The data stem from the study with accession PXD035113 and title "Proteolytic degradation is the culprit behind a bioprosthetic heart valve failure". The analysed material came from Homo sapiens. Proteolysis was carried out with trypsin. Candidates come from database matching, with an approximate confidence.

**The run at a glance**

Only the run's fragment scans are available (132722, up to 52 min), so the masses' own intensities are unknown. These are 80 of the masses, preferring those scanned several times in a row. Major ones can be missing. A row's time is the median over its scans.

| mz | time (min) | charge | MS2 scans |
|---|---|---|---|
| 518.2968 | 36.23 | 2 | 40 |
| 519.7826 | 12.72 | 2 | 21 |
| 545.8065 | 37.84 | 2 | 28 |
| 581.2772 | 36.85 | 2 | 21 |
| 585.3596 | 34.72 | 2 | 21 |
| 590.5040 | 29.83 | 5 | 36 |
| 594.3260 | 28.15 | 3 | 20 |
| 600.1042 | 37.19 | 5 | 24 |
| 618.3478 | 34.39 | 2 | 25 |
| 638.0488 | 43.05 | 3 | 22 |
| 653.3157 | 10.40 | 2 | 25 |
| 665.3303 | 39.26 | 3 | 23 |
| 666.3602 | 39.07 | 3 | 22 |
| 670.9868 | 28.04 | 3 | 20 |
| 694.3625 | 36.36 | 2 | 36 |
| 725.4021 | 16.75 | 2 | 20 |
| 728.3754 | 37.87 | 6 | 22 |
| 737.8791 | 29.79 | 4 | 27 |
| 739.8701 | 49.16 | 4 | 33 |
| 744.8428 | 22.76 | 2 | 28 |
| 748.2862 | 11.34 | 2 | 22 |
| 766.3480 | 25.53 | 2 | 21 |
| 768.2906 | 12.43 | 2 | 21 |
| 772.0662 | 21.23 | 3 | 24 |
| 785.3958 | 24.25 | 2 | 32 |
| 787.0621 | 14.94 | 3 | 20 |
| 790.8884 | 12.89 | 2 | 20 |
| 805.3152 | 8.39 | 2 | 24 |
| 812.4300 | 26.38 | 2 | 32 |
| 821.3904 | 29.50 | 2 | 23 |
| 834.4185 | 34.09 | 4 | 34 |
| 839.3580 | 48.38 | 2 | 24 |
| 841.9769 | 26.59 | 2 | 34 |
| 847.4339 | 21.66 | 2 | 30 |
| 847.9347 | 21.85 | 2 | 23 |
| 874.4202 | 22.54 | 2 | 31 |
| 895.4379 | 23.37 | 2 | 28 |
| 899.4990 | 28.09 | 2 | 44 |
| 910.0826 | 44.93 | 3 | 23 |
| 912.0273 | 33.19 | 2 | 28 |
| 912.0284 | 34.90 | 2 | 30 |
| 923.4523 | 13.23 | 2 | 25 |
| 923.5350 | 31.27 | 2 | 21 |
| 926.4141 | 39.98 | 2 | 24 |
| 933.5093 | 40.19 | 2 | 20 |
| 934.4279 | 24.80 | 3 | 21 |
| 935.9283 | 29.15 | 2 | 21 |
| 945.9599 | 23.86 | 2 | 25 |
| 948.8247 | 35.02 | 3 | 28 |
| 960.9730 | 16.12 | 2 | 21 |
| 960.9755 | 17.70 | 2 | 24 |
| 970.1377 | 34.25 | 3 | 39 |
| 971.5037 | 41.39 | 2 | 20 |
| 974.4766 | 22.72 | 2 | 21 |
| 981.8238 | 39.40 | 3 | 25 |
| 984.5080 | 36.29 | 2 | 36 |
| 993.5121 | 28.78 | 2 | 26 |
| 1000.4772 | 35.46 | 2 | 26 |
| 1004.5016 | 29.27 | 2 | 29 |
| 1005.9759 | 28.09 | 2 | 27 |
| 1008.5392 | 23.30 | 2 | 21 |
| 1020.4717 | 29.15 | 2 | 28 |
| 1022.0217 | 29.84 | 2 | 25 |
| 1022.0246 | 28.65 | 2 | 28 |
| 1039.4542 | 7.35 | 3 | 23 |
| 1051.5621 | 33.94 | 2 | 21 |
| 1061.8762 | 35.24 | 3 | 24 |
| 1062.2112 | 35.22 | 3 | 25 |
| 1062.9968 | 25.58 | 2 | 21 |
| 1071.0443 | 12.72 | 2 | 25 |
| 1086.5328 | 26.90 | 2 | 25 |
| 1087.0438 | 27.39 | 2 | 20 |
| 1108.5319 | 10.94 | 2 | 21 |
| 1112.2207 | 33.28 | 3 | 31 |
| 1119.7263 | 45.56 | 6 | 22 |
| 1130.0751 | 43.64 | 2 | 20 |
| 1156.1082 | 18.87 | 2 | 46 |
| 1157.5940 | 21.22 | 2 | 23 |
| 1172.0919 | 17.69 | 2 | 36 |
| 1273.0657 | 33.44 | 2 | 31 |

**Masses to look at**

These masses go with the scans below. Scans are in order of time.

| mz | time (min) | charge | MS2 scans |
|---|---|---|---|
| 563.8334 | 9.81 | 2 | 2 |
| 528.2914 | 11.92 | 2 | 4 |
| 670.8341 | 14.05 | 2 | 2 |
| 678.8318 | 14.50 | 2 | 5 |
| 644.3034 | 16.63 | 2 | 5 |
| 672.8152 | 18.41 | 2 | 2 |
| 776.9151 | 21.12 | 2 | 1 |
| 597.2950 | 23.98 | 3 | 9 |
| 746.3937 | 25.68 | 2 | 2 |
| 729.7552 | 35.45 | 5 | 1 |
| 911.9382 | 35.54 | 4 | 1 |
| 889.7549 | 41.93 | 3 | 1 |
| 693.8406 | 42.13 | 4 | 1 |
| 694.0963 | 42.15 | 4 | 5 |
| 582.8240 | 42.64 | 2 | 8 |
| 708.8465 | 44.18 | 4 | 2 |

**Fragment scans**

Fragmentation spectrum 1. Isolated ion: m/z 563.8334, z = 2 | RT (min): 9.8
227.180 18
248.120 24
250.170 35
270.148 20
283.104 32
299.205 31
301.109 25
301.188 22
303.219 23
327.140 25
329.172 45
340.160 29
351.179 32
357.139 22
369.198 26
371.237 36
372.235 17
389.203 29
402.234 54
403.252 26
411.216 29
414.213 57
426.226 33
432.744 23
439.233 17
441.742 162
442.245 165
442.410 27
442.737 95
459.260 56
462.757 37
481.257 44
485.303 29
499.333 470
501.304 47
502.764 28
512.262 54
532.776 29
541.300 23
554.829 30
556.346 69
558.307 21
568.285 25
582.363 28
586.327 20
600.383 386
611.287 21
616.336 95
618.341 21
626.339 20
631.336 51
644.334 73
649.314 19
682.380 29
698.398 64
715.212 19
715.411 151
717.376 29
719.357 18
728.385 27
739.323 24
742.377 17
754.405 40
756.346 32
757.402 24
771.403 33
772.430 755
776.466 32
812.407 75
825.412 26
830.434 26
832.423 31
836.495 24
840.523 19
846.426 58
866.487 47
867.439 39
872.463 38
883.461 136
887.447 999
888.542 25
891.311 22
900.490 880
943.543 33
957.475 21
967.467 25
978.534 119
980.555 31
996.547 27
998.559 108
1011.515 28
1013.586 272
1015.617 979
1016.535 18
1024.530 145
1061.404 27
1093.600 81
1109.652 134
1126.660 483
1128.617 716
Match: LLQGDTPVRK (prob. 99%)
Marked peaks: 303.219 is y2 | 499.333 is y4 | 600.383 is y5 | 715.411 is y6 | 772.430 is y7 | 900.490 is y8 | 1013.586 is y9 | 980.555 is b9 | 883.461 is y8-17 | 441.742 is y8-18^2+ | 996.547 is y9-17 | 554.829 is precursor-18^2+ | 1126.660 is precursor | 442.245 is y8-18^2+ iso1

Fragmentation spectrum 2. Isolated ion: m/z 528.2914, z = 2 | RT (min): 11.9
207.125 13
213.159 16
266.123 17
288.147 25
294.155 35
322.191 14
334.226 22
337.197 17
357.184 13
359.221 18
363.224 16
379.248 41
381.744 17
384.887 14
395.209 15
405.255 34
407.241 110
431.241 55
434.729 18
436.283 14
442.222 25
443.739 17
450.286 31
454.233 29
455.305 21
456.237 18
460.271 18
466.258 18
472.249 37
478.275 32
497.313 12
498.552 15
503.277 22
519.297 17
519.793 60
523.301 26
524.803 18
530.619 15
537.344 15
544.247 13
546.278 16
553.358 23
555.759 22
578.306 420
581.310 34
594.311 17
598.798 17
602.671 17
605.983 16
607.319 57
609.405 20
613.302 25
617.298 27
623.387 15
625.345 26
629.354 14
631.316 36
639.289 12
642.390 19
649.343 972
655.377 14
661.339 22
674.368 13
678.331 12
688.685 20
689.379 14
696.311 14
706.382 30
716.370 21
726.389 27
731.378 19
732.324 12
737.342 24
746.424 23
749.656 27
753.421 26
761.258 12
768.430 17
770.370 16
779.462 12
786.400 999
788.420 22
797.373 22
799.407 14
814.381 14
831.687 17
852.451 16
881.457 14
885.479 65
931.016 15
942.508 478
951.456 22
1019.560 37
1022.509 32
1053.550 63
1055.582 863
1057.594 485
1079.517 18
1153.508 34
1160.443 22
Match: IGVHAFQQR (prob. 99%)
Marked peaks: 431.241 is y3 | 578.306 is y4 | 649.343 is y5 | 786.400 is y6 | 885.479 is y7 | 942.508 is y8 | 407.241 is b4 | 478.275 is b5 | 625.345 is b6 | 881.457 is b8 | 434.729 is y7-17^2+ | 460.271 is b5-18 | 379.248 is a4 | 450.286 is a5 | 1055.582 is precursor | 294.155 is int. GVH

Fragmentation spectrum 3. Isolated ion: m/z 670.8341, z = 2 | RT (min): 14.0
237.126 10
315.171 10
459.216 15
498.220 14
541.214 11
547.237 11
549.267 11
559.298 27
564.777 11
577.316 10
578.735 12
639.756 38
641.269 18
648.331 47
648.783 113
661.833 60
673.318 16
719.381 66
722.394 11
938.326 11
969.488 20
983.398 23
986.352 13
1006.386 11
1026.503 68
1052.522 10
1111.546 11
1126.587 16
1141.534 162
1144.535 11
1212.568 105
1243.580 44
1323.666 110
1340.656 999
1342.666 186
Match: KADGSYAAW[+15.9949]LSR (prob. 70%)
Marked peaks: 577.316 is y4 | 719.381 is y6 | 969.488 is y8 | 1026.503 is y9 | 1141.534 is y10 | 1212.568 is y11 | 315.171 is b3 | 459.216 is b5 | 559.298 is y4-18 | 661.833 is precursor-18^2+

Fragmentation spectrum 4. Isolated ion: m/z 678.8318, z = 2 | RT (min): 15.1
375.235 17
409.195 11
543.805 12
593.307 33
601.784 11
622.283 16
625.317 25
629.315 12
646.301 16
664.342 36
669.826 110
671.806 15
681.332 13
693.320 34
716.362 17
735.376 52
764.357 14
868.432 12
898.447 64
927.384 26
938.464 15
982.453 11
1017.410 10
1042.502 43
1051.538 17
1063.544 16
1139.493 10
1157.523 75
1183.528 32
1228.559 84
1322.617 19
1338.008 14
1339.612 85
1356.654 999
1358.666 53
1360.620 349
Match: KADGSYAAW[+31.9898]LSR (prob. 90%)
Marked peaks: 375.235 is y3 | 593.307 is y4 | 664.342 is y5 | 735.376 is y6 | 898.447 is y7 | 1042.502 is y9 | 1157.523 is y10 | 1228.559 is y11 | 622.283 is b6 | 693.320 is b7 | 764.357 is b8 | 669.826 is precursor-18^2+ | 1356.654 is precursor

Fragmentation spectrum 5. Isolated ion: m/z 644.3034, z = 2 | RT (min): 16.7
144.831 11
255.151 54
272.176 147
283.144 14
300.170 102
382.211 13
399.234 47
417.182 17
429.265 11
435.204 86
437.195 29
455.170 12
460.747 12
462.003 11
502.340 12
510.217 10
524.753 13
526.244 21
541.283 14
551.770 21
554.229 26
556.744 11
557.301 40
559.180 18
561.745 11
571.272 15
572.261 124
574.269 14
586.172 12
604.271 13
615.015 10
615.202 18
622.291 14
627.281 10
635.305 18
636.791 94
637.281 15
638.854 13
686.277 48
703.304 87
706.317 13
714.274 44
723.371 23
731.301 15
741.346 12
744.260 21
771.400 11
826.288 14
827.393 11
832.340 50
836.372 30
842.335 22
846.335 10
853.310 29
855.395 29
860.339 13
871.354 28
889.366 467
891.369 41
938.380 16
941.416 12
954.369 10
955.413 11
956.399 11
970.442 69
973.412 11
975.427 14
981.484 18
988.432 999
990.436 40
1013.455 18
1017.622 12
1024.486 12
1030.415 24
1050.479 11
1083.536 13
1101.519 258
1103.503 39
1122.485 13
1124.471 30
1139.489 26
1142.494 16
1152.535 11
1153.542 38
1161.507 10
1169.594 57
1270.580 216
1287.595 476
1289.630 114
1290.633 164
Match: WLVGEMHC[+57.0215]QK (prob. 99%)
Marked peaks: 435.204 is y3 | 572.261 is y4 | 703.304 is y5 | 832.340 is y6 | 889.366 is y7 | 988.432 is y8 | 1101.519 is y9 | 300.170 is b2 | 399.234 is b3 | 686.277 is y5-17 | 871.354 is y7-18 | 1124.471 is b9-17 | 272.176 is a2 | 635.305 is precursor-18^2+ | 1287.595 is precursor | 417.182 is int. VGEM | 455.170 is int. GEMH

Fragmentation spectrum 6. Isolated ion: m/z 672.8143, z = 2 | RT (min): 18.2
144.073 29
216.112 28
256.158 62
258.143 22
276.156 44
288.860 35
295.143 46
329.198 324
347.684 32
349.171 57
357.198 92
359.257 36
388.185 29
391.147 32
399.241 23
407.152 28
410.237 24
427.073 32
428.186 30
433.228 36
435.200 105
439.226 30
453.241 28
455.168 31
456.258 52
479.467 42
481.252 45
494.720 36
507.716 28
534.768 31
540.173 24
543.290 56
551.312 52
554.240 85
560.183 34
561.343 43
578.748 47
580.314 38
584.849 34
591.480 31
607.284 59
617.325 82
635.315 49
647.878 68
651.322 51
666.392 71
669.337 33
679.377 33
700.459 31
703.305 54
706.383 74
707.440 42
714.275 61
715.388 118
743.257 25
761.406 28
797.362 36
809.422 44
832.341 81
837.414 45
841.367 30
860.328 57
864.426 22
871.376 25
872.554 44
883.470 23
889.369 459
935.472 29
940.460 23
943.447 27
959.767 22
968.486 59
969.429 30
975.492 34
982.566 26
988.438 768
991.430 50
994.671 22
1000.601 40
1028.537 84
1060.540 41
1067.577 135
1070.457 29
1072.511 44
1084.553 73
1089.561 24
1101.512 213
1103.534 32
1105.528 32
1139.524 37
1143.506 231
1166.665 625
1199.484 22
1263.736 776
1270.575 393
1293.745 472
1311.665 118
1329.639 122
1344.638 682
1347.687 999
Relative to scan 5, the neutral mass is about 57.02 Da heavier. Recurring here: scan 5's y3, y5, y6, y7, y8 and y9. Shifted by that mass: scan 5's b2 to 357.198, b3 to 456.258.
Match: [+57.0215]-WLVGEMHC[+57.0215]QK (prob. 90%)
Marked peaks: 435.200 is y3 | 703.305 is y5 | 832.341 is y6 | 889.369 is y7 | 988.438 is y8 | 494.720 is y8^2+ | 1101.512 is y9 | 357.198 is b2 | 456.258 is b3 | 1070.457 is b8 | 258.143 is y2-17 | 216.112 is a1 | 329.198 is a2 | 455.168 is int. GEMH

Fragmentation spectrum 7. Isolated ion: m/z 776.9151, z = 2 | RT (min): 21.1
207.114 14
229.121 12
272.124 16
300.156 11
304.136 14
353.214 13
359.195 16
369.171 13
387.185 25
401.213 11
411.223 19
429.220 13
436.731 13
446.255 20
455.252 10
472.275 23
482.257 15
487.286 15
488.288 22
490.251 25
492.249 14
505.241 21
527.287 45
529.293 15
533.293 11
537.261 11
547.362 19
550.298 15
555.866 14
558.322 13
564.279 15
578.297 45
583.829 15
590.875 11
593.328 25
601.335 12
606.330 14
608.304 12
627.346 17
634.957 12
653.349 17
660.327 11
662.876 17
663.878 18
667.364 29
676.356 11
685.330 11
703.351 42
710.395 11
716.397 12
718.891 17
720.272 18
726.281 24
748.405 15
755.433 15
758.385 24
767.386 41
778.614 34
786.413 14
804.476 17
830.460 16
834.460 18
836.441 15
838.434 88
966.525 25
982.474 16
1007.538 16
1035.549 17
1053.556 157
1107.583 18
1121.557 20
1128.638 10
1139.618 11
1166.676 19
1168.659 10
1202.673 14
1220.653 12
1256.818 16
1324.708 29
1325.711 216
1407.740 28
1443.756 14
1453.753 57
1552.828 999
Match: VEASISKASSFLGEK (prob. 99%)
Marked peaks: 446.255 is y4 | 593.328 is y5 | 767.386 is y7 | 838.434 is y8 | 966.525 is y9 | 1053.556 is y10 | 527.287 is y10^2+ | 583.829 is y11^2+ | 627.346 is y12^2+ | 1324.708 is y13 | 1453.753 is y14 | 229.121 is b2 | 300.156 is b3 | 387.185 is b4 | 1107.583 is b11 | 1220.653 is b12 | 1035.549 is y10-18 | 369.171 is b4-18 | 482.257 is b5-18 | 359.195 is a4 | 1552.828 is precursor

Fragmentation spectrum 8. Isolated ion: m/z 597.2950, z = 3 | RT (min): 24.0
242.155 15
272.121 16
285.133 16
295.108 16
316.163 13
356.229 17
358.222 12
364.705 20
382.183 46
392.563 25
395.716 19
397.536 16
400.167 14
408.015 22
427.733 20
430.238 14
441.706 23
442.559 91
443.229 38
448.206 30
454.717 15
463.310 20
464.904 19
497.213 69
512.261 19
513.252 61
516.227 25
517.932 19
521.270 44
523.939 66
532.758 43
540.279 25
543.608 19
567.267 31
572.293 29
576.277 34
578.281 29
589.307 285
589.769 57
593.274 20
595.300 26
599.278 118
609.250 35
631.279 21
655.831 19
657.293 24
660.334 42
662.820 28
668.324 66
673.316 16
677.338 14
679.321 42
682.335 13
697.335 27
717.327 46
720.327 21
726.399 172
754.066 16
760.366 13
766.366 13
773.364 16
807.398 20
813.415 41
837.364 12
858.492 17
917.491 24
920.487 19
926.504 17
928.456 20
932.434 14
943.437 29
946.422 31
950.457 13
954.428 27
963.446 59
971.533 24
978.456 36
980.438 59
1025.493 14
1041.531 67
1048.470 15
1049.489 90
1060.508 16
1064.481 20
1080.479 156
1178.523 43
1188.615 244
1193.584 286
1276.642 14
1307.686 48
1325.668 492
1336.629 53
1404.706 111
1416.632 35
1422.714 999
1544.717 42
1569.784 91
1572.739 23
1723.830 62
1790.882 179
Match: RDGGQLVSIESEDEQK (prob. 75%)
Marked peaks: 1064.481 is y9 | 1276.642 is y11 | 1404.706 is y12 | 726.399 is b7 | 813.415 is b8 | 926.504 is b9 | 497.213 is b5-17

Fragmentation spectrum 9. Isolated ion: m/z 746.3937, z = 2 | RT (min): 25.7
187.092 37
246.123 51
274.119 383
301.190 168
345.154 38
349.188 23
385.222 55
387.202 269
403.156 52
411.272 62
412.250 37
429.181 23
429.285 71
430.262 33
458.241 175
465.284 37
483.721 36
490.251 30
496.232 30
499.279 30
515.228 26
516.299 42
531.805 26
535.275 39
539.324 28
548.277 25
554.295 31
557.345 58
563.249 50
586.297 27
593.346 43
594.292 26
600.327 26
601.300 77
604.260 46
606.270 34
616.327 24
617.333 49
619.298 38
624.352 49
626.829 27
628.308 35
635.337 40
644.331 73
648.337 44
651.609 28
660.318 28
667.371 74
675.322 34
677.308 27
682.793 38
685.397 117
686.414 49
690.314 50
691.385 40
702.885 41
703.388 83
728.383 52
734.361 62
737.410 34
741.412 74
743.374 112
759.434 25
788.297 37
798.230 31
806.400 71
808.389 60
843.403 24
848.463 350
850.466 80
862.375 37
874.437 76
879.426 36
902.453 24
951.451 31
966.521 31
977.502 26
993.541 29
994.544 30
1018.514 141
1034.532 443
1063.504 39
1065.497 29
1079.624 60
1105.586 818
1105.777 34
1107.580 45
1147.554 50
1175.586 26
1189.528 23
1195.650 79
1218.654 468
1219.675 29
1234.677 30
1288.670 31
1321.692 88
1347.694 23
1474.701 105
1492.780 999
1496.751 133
Match: SWLAWYQQKPGK (prob. 99%)
Marked peaks: 301.190 is y3 | 429.285 is y4 | 557.345 is y5 | 685.397 is y6 | 848.463 is y7 | 1034.532 is y8 | 1105.586 is y9 | 1218.654 is y10 | 702.885 is y11^2+ | 274.119 is b2 | 387.202 is b3 | 458.241 is b4 | 644.331 is b5 | 1063.504 is b8 | 1288.670 is b10 | 411.272 is y4-18 | 412.250 is y4-17 | 246.123 is a2 | 616.327 is a5 | 385.222 is int. QQK | 606.270 is int. WYQQ

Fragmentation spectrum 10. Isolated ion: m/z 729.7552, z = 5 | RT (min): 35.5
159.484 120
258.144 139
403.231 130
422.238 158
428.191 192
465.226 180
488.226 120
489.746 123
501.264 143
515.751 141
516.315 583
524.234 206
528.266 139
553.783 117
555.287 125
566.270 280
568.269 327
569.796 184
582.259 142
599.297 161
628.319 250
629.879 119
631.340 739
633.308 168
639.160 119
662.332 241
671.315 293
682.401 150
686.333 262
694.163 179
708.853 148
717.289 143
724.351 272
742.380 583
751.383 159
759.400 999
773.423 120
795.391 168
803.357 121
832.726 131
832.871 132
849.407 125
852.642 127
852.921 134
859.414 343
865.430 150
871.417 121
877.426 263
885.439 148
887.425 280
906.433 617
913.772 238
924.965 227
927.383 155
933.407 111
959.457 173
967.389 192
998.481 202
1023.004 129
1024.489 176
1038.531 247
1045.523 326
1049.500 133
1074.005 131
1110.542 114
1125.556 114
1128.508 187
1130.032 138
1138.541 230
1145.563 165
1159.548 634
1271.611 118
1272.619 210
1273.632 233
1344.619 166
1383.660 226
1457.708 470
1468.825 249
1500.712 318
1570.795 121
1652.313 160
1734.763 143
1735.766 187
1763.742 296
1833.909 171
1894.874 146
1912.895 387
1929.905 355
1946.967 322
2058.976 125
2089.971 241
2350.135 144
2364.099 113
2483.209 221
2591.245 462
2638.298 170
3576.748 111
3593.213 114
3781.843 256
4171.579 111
Match: VQGSC[+57.0215]EGAHPHLLLSFPYGHLSFGFM[+15.9949]QDLQQK (prob. 90%)
Marked peaks: 403.231 is y3 | 516.315 is y4 | 631.340 is y5 | 759.400 is y6 | 906.433 is y7 | 1344.619 is y11 | 1457.708 is y12 | 2058.976 is y17 | 1130.032 is y19^2+ | 913.772 is b25^3+ | 258.144 is y2-17 | 742.380 is y6-17 | 1894.874 is y16-17

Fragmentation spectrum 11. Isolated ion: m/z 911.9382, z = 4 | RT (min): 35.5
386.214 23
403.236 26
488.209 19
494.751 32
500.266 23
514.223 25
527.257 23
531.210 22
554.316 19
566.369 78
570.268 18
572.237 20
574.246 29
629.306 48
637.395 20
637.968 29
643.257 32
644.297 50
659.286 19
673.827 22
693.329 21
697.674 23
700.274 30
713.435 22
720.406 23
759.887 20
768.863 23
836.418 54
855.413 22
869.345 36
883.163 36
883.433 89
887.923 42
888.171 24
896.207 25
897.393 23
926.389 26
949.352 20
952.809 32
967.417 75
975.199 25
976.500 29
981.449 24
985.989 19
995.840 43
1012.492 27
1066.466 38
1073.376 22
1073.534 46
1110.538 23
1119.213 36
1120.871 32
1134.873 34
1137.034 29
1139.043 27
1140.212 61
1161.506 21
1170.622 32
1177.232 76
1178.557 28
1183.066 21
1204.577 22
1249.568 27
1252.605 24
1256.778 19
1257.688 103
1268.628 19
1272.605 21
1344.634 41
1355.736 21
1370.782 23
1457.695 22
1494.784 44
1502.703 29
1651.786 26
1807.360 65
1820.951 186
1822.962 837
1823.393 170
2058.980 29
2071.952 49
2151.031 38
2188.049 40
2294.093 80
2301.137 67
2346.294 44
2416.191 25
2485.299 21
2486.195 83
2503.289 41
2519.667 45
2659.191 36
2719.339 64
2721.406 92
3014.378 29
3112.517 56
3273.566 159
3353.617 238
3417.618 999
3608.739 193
Same neutral mass as scan 10, at another charge and at about the same time. Shared peaks include scan 10's y3, y11, y12 and y17.
Match: VQGSC[+57.0215]EGAHPHLLLSFPYGHLSFGFM[+15.9949]QDLQQK (prob. 99%)
Marked peaks: 403.236 is y3 | 527.257 is y8^2+ | 1110.538 is y9 | 629.306 is y10^2+ | 1344.634 is y11 | 1457.695 is y12 | 1651.786 is y14 | 637.968 is y16^3+ | 2058.980 is y17 | 2485.299 is y21 | 2719.339 is y23 | 952.809 is y24^3+ | 976.500 is y25^3+ | 3273.566 is y28 | 1120.871 is y29^3+ | 3417.618 is y30 | 926.389 is b9 | 2188.049 is b20 | 2301.137 is b21 | 3014.378 is b27 | 643.257 is b6-18 | 700.274 is b7-18 | 572.237 is b11-17^2+ | 3353.617 is b30-17

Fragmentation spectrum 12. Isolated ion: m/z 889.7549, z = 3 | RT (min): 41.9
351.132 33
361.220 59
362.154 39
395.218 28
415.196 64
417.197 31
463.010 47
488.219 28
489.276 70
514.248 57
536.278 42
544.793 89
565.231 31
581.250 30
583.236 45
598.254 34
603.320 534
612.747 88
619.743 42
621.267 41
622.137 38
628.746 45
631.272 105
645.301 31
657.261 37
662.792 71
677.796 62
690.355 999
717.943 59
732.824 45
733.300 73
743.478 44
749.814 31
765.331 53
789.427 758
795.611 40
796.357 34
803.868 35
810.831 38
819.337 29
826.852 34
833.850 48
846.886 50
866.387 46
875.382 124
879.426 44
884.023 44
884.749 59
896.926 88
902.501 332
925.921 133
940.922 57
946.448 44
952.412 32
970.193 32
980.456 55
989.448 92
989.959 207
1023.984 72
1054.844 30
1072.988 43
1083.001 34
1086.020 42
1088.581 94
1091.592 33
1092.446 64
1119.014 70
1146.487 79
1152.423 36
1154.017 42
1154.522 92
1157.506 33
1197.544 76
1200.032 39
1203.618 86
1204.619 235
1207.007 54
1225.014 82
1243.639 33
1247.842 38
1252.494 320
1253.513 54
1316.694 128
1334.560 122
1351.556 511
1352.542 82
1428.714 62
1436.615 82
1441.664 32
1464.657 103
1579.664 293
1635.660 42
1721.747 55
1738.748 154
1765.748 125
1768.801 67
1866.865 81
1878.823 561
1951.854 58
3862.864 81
Match: IFNHC[+57.0215]FTGN[+0.9840]C[+57.0215]VIDWLVSNQSVR (prob. 60%); or IFN[+0.9840]HC[+57.0215]FTGNC[+57.0215]VIDWLVSNQSVR (prob. 35%)
Marked peaks (first sequence): 361.220 is y3 | 489.276 is y4 | 603.320 is y5 | 690.355 is y6 | 789.427 is y7 | 395.218 is y7^2+ | 902.501 is y8 | 1088.581 is y9 | 544.793 is y9^2+ | 1203.618 is y10 | 1316.694 is y11 | 1092.446 is b9 | 1252.494 is b10 | 1351.556 is b11 | 1464.657 is b12 | 732.824 is b12^2+ | 1579.664 is b13 | 1765.748 is b14 | 1878.823 is b15 | 989.448 is b16^2+ | 1154.017 is b19^2+ | 1197.544 is b20^2+ | 536.278 is y9-17^2+ | 989.959 is y17-17^2+ | 980.456 is b16-18^2+ | 1023.984 is b17-18^2+ | 415.196 is int. IDW | 488.219 is int. N[+0.9840]C[+57.0215]VI | 1154.522 is b19^2+ iso1

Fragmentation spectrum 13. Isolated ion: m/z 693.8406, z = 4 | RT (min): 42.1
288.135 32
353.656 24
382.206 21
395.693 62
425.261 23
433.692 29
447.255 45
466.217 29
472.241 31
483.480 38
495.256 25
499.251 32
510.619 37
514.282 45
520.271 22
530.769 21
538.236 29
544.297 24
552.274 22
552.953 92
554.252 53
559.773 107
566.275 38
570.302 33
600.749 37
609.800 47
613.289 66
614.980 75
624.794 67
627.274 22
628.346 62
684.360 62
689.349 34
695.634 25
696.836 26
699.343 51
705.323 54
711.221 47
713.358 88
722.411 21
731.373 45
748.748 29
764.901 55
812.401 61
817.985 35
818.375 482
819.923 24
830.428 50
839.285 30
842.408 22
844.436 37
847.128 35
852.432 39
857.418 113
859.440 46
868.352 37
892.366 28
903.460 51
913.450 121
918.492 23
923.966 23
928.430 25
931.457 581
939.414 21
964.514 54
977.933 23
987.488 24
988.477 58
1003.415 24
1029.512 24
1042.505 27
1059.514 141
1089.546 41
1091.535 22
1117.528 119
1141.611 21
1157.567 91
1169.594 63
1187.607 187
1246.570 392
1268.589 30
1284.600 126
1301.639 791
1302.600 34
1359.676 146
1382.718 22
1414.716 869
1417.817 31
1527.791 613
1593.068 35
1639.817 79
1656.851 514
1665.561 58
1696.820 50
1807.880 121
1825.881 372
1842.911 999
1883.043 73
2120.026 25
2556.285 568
Match: unassigned

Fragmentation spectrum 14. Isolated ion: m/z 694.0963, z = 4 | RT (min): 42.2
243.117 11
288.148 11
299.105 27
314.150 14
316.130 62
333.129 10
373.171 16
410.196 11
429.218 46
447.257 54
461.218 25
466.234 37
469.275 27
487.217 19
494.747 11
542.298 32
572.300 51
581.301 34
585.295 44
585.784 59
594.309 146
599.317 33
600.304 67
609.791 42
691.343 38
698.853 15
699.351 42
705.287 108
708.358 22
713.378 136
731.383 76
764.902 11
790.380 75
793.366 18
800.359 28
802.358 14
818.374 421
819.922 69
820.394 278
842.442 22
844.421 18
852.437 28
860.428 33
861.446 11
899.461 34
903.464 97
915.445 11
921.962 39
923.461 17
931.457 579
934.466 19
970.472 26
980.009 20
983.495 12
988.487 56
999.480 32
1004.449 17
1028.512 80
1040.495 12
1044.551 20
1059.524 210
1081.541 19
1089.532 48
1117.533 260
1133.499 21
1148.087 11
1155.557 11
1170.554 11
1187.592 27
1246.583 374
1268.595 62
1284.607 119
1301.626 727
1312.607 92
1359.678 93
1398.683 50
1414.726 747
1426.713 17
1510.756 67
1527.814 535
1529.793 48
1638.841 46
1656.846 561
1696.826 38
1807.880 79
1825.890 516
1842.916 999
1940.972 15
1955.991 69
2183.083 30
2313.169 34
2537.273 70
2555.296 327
Match: SMGGKEDLIWELLNQAQEHFGKDK (prob. 99%)
Marked peaks: 447.257 is y4 | 731.383 is y6 | 860.428 is y7 | 988.487 is y8 | 494.747 is y8^2+ | 1059.524 is y9 | 1187.592 is y10 | 1301.626 is y11 | 1414.726 is y12 | 1527.814 is y13 | 1656.846 is y14 | 1842.916 is y15 | 921.962 is y15^2+ | 1955.991 is y16 | 2313.169 is y19 | 2555.296 is y22 | 852.437 is y22^3+ | 461.218 is b5 | 705.287 is b7 | 818.374 is b8 | 931.457 is b9 | 466.234 is b9^2+ | 1117.533 is b10 | 1246.583 is b11 | 1359.678 is b12 | 713.378 is y6-18 | 970.472 is y8-18 | 1170.554 is y10-17 | 585.295 is y10-18^2+ | 585.784 is y10-17^2+ | 1284.607 is y11-17 | 698.853 is y12-18^2+ | 699.351 is y12-17^2+ | 1510.756 is y13-17 | 1638.841 is y14-18 | 819.922 is y14-18^2+ | 1825.890 is y15-17 | 1148.087 is y19-18^2+ | 2537.273 is y22-18 | 800.359 is b8-18 | 1696.826 is b15-18 | 1155.557 is b20-17^2+ | 790.380 is a8 | 903.464 is a9 | 316.130 is int. WE | 373.171 is int. KED | 469.275 is int. LLNQ | 542.298 is int. LIWE

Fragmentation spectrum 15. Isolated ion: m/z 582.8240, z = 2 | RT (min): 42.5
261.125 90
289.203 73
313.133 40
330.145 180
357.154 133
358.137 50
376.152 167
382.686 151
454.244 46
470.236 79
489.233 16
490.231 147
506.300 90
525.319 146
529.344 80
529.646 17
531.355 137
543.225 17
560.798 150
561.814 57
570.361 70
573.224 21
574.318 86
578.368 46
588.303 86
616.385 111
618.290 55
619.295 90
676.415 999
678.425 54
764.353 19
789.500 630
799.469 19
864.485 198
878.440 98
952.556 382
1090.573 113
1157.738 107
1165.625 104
Match: none found

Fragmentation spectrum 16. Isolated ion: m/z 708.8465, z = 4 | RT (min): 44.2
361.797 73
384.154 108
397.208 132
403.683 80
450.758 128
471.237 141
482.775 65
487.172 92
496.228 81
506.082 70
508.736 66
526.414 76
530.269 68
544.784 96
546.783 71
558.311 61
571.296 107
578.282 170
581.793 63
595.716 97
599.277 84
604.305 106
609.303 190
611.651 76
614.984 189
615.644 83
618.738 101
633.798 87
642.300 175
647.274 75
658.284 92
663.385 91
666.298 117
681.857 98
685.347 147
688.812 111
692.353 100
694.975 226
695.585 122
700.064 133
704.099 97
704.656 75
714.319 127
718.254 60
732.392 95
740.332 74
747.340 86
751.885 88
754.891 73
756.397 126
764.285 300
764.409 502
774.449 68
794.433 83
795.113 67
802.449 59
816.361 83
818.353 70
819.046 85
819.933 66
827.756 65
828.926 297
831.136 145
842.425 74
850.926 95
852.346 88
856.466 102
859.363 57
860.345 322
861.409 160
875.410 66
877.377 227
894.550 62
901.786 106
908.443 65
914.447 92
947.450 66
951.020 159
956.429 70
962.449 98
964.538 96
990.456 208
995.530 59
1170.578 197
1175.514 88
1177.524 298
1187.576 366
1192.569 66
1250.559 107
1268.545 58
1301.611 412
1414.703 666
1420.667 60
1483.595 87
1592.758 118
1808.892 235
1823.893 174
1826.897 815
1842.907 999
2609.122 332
Match: SM[+15.9949]GGK[+43.0058]EDLIWELLNQAQEHFGKDK (prob. 20%); or [+43.0058]-SM[+15.9949]GGKEDLIWELLNQAQEHFGKDK (prob. 20%)
Marked peaks (first sequence): 530.269 is y9^2+ | 1187.576 is y10 | 1301.611 is y11 | 1414.703 is y12 | 764.409 is y13^2+ | 828.926 is y14^2+ | 1842.907 is y15 | 614.984 is y15^3+ | 764.285 is b7 | 877.377 is b8 | 990.456 is b9 | 842.425 is y7-18 | 642.300 is y11-18^2+ | 859.363 is b8-18 | 860.345 is b8-17 | 1826.897 is b16-18 | 914.447 is b16-17^2+

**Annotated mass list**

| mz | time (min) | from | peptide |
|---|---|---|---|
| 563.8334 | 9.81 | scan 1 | LLQGDTPVRK |
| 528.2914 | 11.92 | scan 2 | IGVHAFQQR |
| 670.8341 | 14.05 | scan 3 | KADGSYAAW[+15.9949]LSR (uncertain) |
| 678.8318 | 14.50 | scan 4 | KADGSYAAW[+31.9898]LSR |
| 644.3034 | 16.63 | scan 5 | WLVGEMHC[+57.0215]QK |
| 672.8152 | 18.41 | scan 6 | [+57.0215]-WLVGEMHC[+57.0215]QK |
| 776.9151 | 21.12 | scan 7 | VEASISKASSFLGEK |
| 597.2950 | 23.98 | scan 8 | RDGGQLVSIESEDEQK (uncertain) |
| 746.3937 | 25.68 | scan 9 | SWLAWYQQKPGK |
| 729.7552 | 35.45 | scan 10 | VQGSC[+57.0215]EGAHPHLLLSFPYGHLSFGFM[+15.9949]QDLQQK |
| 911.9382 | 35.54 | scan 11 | VQGSC[+57.0215]EGAHPHLLLSFPYGHLSFGFM[+15.9949]QDLQQK |
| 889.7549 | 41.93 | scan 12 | IFNHC[+57.0215]FTGN[+0.9840]C[+57.0215]VIDWLVSNQSVR (site uncertain) |
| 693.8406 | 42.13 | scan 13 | unknown |
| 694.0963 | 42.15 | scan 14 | SMGGKEDLIWELLNQAQEHFGKDK |
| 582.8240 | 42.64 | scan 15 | unknown |
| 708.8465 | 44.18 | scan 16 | SM[+15.9949]GGK[+43.0058]EDLIWELLNQAQEHFGKDK (only a guess) |